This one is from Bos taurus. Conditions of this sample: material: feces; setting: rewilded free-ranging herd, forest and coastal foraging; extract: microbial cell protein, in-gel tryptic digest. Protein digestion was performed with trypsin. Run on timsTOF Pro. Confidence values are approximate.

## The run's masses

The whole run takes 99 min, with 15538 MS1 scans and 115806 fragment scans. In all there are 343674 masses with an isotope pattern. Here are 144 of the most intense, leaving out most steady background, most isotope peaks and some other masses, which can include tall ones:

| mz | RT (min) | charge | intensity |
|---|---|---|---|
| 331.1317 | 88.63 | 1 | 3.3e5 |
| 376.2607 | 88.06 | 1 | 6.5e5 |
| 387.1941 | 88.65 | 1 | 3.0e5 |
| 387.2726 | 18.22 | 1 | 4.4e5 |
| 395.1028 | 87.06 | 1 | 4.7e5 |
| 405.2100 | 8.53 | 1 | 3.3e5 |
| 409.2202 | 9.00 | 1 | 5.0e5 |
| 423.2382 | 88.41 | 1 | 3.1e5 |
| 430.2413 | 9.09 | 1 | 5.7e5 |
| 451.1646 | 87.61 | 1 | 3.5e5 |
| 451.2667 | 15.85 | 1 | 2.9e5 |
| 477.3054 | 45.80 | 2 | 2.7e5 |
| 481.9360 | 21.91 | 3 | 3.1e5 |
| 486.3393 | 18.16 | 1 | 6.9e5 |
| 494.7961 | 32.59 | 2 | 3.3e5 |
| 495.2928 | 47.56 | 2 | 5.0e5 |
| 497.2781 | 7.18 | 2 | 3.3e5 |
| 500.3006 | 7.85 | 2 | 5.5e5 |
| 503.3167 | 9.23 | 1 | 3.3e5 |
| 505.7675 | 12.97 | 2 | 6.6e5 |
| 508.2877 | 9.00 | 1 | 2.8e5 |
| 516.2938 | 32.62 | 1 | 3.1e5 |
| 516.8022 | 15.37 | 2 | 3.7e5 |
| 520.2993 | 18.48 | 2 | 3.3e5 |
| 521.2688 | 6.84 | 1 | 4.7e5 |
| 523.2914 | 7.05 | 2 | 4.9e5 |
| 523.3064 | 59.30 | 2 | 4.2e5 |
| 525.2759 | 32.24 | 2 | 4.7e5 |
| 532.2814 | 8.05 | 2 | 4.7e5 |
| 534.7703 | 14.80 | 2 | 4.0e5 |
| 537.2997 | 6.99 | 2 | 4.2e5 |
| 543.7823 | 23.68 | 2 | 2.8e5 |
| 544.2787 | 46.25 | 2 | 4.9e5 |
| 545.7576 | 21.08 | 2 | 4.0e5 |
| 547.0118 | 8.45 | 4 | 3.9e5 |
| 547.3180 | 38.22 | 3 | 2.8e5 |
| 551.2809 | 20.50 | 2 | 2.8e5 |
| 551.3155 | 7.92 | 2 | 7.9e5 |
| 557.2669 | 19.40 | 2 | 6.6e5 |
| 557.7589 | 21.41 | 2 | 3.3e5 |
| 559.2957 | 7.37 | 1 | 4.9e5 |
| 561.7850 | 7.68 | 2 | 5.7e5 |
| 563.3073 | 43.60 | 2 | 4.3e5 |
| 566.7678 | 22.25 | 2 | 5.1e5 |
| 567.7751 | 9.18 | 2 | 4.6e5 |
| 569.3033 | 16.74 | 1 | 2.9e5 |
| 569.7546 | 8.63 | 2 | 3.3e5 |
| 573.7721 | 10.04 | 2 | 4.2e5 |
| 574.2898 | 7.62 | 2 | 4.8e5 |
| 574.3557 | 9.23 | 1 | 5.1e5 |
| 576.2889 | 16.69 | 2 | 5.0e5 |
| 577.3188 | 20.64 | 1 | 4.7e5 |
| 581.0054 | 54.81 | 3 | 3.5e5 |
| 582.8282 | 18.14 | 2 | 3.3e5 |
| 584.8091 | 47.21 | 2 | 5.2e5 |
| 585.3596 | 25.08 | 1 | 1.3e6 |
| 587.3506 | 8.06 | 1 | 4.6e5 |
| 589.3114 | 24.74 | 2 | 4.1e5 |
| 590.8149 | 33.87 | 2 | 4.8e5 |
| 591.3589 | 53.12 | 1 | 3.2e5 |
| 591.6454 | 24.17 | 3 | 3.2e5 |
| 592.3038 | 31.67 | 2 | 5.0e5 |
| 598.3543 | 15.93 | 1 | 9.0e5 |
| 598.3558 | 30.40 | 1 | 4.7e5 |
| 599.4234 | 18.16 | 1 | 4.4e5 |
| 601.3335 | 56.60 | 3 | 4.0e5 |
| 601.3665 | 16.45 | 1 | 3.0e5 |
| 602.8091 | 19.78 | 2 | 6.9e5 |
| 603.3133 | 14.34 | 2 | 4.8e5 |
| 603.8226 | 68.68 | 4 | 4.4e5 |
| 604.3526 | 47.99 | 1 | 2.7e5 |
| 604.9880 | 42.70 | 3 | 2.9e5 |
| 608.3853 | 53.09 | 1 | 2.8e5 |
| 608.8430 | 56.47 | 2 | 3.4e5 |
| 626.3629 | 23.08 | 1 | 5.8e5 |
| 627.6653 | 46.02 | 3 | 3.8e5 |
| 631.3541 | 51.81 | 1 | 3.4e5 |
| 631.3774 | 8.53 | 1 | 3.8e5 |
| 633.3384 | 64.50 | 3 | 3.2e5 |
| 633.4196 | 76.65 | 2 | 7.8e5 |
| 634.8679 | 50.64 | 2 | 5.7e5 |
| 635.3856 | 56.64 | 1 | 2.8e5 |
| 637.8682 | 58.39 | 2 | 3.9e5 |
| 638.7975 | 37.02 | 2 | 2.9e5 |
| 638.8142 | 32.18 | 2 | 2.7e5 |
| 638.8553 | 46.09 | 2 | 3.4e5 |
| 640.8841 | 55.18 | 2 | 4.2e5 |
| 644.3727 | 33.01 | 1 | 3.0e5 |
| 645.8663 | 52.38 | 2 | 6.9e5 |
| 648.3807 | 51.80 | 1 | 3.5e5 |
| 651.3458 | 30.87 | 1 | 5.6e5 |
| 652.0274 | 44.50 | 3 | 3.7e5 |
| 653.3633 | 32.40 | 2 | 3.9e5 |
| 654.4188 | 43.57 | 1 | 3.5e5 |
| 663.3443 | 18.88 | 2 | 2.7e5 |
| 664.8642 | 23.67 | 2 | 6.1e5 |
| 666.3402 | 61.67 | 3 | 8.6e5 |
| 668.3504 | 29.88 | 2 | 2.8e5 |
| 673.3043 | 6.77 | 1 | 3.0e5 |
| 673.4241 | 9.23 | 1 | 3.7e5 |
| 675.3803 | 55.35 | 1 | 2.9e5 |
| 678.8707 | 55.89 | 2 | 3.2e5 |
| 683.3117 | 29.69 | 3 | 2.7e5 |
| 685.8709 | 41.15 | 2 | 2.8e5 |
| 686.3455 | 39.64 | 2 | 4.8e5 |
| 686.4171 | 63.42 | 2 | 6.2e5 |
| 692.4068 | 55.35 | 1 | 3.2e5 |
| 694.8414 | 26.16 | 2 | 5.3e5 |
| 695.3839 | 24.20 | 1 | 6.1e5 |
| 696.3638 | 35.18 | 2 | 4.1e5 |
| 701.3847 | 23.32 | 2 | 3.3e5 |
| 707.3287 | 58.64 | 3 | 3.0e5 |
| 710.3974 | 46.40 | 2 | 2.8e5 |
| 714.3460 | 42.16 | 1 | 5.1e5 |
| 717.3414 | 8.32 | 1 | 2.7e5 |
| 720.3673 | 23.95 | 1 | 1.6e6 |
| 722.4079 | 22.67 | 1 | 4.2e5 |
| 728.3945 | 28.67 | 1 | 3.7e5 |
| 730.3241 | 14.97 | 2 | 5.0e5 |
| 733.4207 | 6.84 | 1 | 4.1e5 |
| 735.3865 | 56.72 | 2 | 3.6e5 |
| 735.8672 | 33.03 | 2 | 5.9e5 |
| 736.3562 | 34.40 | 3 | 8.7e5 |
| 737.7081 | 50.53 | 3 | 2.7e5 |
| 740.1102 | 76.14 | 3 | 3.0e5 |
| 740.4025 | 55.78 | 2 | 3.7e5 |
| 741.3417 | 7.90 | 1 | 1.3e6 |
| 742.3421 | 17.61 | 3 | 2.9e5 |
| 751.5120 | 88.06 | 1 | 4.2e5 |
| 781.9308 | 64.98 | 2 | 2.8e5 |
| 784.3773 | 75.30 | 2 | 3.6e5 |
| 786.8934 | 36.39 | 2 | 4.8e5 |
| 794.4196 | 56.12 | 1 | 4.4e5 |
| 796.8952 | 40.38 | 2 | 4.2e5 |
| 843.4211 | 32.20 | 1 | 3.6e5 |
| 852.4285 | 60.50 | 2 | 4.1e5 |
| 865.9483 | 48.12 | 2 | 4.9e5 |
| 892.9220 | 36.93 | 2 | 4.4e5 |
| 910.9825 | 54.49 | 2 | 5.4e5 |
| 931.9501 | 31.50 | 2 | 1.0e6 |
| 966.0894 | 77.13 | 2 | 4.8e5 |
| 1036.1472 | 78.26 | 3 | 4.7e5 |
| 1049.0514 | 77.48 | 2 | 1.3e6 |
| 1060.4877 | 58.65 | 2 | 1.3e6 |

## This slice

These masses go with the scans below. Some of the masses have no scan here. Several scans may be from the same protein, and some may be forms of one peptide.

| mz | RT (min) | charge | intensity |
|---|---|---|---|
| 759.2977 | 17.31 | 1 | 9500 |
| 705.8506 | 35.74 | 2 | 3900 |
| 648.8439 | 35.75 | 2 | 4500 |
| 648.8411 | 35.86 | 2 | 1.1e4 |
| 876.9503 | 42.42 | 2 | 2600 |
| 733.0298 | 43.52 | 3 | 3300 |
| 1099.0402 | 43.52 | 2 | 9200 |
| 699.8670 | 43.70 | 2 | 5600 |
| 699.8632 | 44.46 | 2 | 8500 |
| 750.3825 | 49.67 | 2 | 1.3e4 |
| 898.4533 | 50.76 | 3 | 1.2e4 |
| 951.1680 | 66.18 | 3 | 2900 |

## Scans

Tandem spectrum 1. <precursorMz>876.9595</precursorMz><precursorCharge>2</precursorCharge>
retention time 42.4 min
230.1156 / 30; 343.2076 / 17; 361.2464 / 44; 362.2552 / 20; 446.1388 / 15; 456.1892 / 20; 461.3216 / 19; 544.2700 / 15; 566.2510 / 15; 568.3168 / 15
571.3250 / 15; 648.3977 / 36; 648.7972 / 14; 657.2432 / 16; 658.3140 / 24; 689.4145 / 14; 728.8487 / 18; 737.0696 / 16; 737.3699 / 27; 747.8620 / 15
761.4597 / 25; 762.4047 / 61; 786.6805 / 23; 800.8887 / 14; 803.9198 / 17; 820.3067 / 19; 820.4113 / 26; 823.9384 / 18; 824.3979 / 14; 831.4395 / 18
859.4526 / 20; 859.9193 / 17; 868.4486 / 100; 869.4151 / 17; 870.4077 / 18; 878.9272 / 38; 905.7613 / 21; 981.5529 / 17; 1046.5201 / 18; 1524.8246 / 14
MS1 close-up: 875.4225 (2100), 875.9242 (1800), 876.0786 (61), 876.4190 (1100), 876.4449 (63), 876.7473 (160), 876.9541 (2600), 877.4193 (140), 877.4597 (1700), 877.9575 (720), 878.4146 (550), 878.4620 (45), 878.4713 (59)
Peak assignments:
361.2464	y3 +TIK
648.3977	y6 +STV
981.5529	y9 +GYL
762.4047	y14(2+)
230.1156	b2 +TQ
544.2700	b5 +LNS
658.3140	b6 +N
868.4486	parent-17(2+)
Suggested sequence: TQLNSNNGYLSTVTIK
Reliability: about even
Could also be: none close
Protein: Complement C3 (C3, Q2UVX4), if the peptide is right

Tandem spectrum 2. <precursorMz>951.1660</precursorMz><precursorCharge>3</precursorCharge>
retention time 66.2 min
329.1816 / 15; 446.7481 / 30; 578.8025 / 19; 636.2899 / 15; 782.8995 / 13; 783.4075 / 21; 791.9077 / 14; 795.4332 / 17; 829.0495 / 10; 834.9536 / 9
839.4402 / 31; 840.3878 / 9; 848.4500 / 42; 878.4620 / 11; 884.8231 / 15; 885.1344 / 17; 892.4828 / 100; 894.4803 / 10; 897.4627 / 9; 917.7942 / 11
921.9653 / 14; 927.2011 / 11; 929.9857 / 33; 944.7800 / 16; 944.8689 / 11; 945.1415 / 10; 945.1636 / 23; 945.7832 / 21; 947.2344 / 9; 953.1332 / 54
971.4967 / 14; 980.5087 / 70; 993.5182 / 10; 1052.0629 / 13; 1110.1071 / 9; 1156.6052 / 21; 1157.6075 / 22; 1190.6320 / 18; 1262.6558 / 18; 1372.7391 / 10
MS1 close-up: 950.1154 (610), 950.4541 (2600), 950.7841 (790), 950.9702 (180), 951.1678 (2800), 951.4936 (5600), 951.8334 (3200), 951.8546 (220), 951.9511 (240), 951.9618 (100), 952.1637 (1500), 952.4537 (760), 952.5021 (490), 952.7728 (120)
Peak assignments:
795.4332	y7
892.4828	y8 +P
446.7481	y8(2+)
993.5182	y9 +T
1156.6052	y10 +Y
578.8025	y10(2+)
921.9653	y16(2+)
1052.0629	y18(2+) +FI
329.1816	b3 +SLQ
636.2899	b6 +SGY
791.9077	b14(2+)
848.4500	b15(2+) +I
929.9857	b16(2+) +Y
980.5087	b17(2+) +T
782.8995	b14-18(2+)
783.4075	b14-17(2+)
839.4402	b15-18(2+)
971.4967	b17-18(2+)
945.1636	parent-18(3+)
1157.6075	y10 13C
Suggested sequence: SLQSGYLFIQTDKTIYTPGSTVLYR
Reliability: highly likely
Could also be: none close
Protein: Complement C3 (C3, Q2UVX4)

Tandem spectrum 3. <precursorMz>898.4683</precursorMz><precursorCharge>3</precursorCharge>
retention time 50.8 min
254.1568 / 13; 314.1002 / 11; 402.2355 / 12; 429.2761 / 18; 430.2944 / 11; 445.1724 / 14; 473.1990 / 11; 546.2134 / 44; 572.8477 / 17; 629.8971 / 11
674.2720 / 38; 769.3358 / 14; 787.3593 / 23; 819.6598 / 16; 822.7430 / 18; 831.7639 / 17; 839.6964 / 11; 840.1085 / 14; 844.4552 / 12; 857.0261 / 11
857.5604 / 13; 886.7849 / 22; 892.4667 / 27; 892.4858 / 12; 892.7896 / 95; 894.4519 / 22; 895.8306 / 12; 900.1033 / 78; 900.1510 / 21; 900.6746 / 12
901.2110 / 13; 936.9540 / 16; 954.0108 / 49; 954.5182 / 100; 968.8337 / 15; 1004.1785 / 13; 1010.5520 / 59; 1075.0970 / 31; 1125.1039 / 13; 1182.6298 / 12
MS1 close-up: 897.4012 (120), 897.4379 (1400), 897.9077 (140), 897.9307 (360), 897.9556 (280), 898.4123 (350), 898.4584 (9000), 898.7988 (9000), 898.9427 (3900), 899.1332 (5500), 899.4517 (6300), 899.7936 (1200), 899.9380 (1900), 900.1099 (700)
Peak assignments:
402.2355	y4
429.2761	y8(2+)
572.8477	y11(2+) +STV
954.0108	y18(2+)
1010.5520	y19(2+) +L
1125.1039	y21(2+) +TQ
445.1724	b4
546.2134	b5 +T
674.2720	b6 +Q
787.3593	b7 +L
314.1002	b3-17
769.3358	b7-18
892.4667	parent-18(3+)
892.7896	parent-17(3+)
473.1990	internal ENTQ
954.5182	y18(2+) 13C
Suggested sequence: SNENTQLNSNNGYLSTVTIKIPASK
Reliability: highly likely
Could also be: none close
Protein: Complement C3 (C3, Q2UVX4)

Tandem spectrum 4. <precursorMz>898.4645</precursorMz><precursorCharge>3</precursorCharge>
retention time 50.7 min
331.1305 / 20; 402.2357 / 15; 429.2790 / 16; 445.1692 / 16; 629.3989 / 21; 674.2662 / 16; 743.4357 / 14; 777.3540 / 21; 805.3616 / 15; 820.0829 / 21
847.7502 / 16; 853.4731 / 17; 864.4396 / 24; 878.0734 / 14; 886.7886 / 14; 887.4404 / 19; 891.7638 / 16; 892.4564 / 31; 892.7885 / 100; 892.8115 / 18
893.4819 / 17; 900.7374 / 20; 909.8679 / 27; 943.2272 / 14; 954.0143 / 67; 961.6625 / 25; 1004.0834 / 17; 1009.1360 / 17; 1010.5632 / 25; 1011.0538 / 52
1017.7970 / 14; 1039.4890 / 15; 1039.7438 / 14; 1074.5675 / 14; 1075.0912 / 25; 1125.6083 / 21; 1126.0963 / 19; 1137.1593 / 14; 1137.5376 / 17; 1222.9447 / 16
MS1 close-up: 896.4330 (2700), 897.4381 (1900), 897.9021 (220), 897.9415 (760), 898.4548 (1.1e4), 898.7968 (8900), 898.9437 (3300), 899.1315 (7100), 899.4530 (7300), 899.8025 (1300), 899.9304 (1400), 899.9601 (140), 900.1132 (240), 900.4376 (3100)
Same precursor as scan 3 and at about the same time. Shared peaks include that scan's b4, b6, y4, y8(2+), y18(2+) and y19(2+).
Peak assignments:
402.2357	y4
429.2790	y8(2+)
629.3989	y12(2+)
853.4731	y16(2+)
954.0143	y18(2+) +NS
1010.5632	y19(2+) +L
1074.5675	y20(2+) +Q
331.1305	b3 +SNE
445.1692	b4 +N
674.2662	b6 +TQ
892.4564	parent-18(3+)
892.7885	parent-17(3+)
Suggested sequence: SNENTQLNSNNGYLSTVTIKIPASK
Reliability: highly likely
Could also be: none close
Protein: Complement C3 (C3, Q2UVX4)

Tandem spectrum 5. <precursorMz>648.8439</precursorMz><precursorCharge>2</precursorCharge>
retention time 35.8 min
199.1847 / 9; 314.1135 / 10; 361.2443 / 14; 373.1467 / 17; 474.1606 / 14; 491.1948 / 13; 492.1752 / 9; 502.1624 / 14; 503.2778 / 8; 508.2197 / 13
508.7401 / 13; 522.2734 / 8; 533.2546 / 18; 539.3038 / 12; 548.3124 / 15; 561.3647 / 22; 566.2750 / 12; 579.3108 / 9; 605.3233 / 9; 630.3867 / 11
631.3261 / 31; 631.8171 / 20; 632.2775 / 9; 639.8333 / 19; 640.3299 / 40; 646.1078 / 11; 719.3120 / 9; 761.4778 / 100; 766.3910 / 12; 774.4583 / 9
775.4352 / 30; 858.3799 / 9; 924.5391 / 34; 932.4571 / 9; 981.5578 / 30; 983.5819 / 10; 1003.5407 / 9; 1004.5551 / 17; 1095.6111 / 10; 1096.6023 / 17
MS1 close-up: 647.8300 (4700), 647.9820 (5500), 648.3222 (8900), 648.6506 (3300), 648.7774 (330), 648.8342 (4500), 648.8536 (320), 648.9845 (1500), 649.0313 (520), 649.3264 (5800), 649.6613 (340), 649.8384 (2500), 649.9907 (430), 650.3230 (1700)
Peak assignments:
361.2443	y3 +TIK
561.3647	y5 +TV
761.4778	y7 +LS
924.5391	y8 +Y
981.5578	y9 +G
1095.6111	y10 +N
548.3124	y10(2+)
605.3233	y11(2+) +N
373.1467	b4
630.3867	y6-18
539.3038	y10-18(2+)
632.2775	b6-17
719.3120	b7-17
639.8333	parent-18(2+)
640.3299	parent-17(2+)
Suggested sequence: SNNGYLSTVTIK
Reliability: almost certain
Could also be: none close
Protein: Complement C3 (C3, Q2UVX4)

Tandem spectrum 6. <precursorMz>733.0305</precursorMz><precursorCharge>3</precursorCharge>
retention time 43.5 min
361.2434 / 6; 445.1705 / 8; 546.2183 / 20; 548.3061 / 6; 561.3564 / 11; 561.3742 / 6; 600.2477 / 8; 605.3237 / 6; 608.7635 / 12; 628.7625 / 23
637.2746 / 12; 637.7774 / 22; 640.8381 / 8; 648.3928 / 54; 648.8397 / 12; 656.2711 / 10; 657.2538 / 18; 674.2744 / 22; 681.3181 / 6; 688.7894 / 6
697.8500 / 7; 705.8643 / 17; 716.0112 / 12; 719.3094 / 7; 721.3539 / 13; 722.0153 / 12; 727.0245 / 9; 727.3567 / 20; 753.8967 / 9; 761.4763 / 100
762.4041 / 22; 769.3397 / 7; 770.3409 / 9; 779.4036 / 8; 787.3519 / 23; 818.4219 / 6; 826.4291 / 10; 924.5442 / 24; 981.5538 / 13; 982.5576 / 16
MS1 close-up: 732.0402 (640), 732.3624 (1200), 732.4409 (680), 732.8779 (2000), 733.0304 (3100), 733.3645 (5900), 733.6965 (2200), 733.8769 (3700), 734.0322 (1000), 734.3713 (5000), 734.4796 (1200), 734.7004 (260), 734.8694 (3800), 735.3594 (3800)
Against scan 4, this peptide measures about 496.30 Da lighter. Recurring here: scan 4's b4 and b6. Moved by the same mass, divided by the ion's charge: that scan's y16(2+) to 605.3237 (y11(2+) here), y18(2+) to 705.8643 (y13(2+) here), y19(2+) to 762.4041 (y14(2+) here), y20(2+) to 826.4291 (y15(2+) here).
Peak assignments:
361.2434	y3 +TIK
561.3564	y5 +TV
648.3928	y6 +S
761.4763	y7 +L
924.5442	y8 +Y
981.5538	y9 +G
548.3061	y10(2+) +N
605.3237	y11(2+) +N
648.8397	y12(2+) +S
705.8643	y13(2+) +N
762.4041	y14(2+) +L
826.4291	y15(2+) +Q
445.1705	b4
546.2183	b5 +T
674.2744	b6 +Q
787.3519	b7 +L
753.8967	y14-17(2+)
656.2711	b6-18
657.2538	b6-17
769.3397	b7-18
770.3409	b7-17
727.0245	parent-18(3+)
727.3567	parent-17(3+)
982.5576	y9 13C
Suggested sequence: SNENTQLNSNNGYLSTVTIK
Reliability: almost certain
Could also be: none close
Protein: Complement C3 (C3, Q2UVX4)

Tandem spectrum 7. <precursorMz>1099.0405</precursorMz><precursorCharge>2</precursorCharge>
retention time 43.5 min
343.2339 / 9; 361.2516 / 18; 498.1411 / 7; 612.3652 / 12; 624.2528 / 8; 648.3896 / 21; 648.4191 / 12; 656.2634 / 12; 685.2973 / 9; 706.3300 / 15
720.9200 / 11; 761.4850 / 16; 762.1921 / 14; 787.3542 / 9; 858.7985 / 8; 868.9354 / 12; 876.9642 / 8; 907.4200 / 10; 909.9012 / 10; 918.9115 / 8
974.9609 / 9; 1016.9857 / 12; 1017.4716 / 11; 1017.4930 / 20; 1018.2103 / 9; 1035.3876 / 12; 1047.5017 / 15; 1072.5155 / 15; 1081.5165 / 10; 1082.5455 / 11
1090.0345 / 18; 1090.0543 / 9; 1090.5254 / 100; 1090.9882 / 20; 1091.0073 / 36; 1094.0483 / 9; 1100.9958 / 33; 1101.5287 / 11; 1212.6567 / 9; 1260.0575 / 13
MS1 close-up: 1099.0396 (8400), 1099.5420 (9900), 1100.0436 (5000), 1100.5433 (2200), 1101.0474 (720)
Same neutral mass as scan 6, at another charge and at about the same time. Shared peaks include scan 6's b7, y3, y6 and y7.
Peak assignments:
361.2516	y3 +TIK
648.3896	y6 +STV
761.4850	y7 +L
876.9642	y16(2+)
787.3542	b7
343.2339	y3-18
656.2634	b6-18
1090.0345	parent-18(2+)
1090.5254	parent-17(2+)
Suggested sequence: SNENTQLNSNNGYLSTVTIK
Reliability: more likely than not
Could also be: none close
Protein: Complement C3 (C3, Q2UVX4), if the peptide is right

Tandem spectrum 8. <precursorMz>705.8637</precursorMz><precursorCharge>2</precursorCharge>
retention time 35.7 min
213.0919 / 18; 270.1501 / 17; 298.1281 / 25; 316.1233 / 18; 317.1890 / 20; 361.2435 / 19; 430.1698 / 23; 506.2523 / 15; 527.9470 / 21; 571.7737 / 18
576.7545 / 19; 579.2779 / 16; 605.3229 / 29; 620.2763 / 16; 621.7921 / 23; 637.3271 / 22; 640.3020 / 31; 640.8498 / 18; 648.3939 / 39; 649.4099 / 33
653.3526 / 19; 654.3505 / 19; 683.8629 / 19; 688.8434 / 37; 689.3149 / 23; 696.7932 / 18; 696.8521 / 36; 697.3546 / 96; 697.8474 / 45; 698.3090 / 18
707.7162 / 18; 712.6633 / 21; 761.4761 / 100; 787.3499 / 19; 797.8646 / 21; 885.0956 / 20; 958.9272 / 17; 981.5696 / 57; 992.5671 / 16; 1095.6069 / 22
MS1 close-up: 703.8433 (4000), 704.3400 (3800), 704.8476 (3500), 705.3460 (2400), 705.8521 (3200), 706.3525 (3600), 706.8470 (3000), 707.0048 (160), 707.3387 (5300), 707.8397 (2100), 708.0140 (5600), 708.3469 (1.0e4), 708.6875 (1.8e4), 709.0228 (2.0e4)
Relative to scan 5, this peptide measures about 114.04 Da heavier. Recurring here: that scan's y3, y7, y9, y10 and y11(2+).
Peak assignments:
361.2435	y3 +TIK
648.3939	y6 +STV
761.4761	y7 +L
981.5696	y9 +GY
1095.6069	y10 +N
605.3229	y11(2+) +N
316.1233	b3 +NSN
430.1698	b4 +N
696.8521	parent-18(2+)
697.3546	parent-17(2+)
Suggested sequence: NSNNGYLSTVTIK
Reliability: almost certain
Could also be: none close
Protein: Complement C3 (C3, Q2UVX4)

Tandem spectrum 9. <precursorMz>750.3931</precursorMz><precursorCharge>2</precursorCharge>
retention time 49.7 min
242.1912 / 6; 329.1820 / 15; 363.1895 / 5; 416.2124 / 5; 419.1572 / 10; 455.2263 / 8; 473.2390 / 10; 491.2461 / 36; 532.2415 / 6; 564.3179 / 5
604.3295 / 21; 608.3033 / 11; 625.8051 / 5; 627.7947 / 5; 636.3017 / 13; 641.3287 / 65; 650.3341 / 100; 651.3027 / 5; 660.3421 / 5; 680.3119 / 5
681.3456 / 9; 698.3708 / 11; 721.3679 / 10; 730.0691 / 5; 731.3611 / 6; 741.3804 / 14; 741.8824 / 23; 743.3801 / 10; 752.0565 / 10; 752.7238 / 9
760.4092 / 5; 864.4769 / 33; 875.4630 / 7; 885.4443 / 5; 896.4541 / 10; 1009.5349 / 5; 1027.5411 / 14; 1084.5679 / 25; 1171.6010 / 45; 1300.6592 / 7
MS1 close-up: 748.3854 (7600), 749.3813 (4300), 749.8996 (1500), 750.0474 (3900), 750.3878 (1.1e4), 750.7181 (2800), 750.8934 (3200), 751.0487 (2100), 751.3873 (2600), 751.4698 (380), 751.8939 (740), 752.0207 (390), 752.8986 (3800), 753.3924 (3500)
Peak assignments:
363.1895	y3 +TDK
491.2461	y4 +Q
604.3295	y5 +I
864.4769	y7 +LF
1027.5411	y8 +Y
1084.5679	y9 +G
1171.6010	y10 +S
650.3341	y11(2+) +Q
329.1820	b3 +SLQ
416.2124	b4 +S
473.2390	b5 +G
636.3017	b6 +Y
896.4541	b8 +LF
1009.5349	b9 +I
641.3287	y11-18(2+)
698.3708	y12-17(2+)
455.2263	b5-18
731.3611	b7-18
608.3033	a6
741.3804	parent-18(2+)
741.8824	parent-17(2+)
Suggested sequence: SLQSGYLFIQTDK
Reliability: almost certain
Could also be: none close
Protein: Complement C3 (C3, Q2UVX4)

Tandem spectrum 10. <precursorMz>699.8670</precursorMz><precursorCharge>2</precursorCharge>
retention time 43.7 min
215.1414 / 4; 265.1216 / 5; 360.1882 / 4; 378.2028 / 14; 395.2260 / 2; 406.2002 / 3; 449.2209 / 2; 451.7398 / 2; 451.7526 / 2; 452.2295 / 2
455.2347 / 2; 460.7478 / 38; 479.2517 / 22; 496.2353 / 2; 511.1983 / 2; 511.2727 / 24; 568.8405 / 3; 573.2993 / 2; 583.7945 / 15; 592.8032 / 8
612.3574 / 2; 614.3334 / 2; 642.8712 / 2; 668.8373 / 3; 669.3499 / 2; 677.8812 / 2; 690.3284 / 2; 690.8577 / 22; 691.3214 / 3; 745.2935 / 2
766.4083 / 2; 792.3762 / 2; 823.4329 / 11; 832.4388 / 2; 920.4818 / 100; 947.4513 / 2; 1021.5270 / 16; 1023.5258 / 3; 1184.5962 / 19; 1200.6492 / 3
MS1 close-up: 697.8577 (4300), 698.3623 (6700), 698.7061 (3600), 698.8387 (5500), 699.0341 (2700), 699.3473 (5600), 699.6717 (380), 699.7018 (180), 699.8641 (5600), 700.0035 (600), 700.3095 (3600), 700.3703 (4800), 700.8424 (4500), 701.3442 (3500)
Peak assignments:
766.4083	y6
823.4329	y7 +G
920.4818	y8 +P
460.7478	y8(2+)
1021.5270	y9 +T
511.2727	y9(2+)
1184.5962	y10 +Y
592.8032	y10(2+)
215.1414	b2 +TI
378.2028	b3 +Y
479.2517	b4 +T
451.7398	y8-18(2+)
452.2295	y8-17(2+)
583.7945	y10-18(2+)
360.1882	b3-18
690.8577	parent-18(2+)
Suggested sequence: TIYTPGS(fo)TVLYR
Reliability: less likely
Could also be: TIYTPGST(fo)VLYR - less likely
The fragments leave the site open.
Protein: Complement C3 (C3, Q2UVX4), if the peptide is right

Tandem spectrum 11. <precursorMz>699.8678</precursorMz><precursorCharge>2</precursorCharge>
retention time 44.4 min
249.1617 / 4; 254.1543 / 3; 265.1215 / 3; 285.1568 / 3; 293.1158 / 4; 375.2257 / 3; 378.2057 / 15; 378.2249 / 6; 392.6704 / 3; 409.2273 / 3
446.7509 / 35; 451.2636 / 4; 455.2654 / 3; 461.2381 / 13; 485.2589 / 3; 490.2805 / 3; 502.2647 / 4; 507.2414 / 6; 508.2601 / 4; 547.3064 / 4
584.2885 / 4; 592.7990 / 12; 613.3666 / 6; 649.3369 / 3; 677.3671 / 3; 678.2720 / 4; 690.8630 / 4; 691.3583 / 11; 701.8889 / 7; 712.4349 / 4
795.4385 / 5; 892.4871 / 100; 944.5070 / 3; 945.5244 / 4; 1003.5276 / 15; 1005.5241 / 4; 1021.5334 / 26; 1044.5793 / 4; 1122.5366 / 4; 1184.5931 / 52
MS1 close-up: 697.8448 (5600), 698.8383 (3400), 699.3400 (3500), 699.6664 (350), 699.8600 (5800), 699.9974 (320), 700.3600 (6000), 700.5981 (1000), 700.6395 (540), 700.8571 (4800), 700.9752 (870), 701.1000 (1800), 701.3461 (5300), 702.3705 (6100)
Compared with scan 2, the neutral mass is about 1452.76 Da lighter. Shared peaks include that scan's y7, y8 and y8(2+).
Peak assignments:
451.2636	y3 +LYR
795.4385	y7
892.4871	y8 +P
446.7509	y8(2+)
1021.5334	y9 +T(fo)
1184.5931	y10 +Y
592.7990	y10(2+)
649.3369	y11(2+) +I
378.2057	b3 +TIY
507.2414	b4 +T(fo)
1003.5276	y9-18
502.2647	y9-18(2+)
584.2885	y10-17(2+)
690.8630	parent-18(2+)
691.3583	parent-17(2+)
Suggested sequence: TIYT(fo)PGSTVLYR
Reliability: highly likely
Could also be: none close
Protein: Complement C3 (C3, Q2UVX4)

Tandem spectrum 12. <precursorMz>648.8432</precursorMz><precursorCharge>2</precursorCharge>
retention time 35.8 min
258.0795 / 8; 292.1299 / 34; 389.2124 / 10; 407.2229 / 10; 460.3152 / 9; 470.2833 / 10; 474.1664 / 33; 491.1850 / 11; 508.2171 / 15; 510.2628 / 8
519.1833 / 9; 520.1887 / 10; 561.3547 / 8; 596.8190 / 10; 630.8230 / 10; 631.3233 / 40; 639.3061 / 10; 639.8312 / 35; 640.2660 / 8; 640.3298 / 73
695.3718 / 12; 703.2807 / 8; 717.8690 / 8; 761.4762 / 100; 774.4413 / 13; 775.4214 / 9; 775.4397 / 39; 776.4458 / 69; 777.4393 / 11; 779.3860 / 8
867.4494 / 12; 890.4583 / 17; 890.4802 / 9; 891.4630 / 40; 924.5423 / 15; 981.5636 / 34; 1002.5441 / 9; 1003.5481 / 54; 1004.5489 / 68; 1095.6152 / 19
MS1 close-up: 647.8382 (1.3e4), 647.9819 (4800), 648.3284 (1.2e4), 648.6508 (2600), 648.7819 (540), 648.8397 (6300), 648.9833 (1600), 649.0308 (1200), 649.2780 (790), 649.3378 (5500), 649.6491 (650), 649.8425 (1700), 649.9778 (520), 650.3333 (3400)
Same precursor as scan 5 and at about the same time. Recurring here: that scan's y5, y7, y8, y9 and y10.
Peak assignments:
460.3152	y4
561.3547	y5 +T
761.4762	y7 +LS
924.5423	y8 +Y
981.5636	y9 +G
1095.6152	y10 +N
596.8190	y11-17(2+)
519.1833	b5-17
639.8312	parent-18(2+)
640.3298	parent-17(2+)
Suggested sequence: SNNGYLSTVTIK
Reliability: almost certain
Could also be: none close
Protein: Complement C3 (C3, Q2UVX4)

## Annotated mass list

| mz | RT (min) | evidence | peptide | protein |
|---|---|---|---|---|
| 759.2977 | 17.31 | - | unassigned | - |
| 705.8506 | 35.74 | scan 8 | NSNNGYLSTVTIK | C3 |
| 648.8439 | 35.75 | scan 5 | SNNGYLSTVTIK | C3 |
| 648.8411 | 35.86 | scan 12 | SNNGYLSTVTIK | C3 |
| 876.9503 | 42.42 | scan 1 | TQLNSNNGYLSTVTIK (only a guess) | C3, if the peptide is right |
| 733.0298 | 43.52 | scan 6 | SNENTQLNSNNGYLSTVTIK | C3 |
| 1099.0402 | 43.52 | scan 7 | SNENTQLNSNNGYLSTVTIK (uncertain) | C3, if the peptide is right |
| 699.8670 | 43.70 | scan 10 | TIYTPGS(fo)TVLYR (only a guess) | C3, if the peptide is right |
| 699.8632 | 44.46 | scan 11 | TIYT(fo)PGSTVLYR | C3 |
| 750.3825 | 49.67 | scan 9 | SLQSGYLFIQTDK | C3 |
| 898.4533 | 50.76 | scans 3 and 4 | SNENTQLNSNNGYLSTVTIKIPASK | C3 |
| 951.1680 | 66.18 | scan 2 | SLQSGYLFIQTDKTIYTPGSTVLYR | C3 |

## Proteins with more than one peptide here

- Scans 2, 3, 4, 5, 6, 8, 9, 11 and 12: 7 peptides of Complement C3 (C3, Q2UVX4). These scans cover residues 70-94 and 123-147 of its 1661 residues. Scans 1, 7 and 10 may belong here too.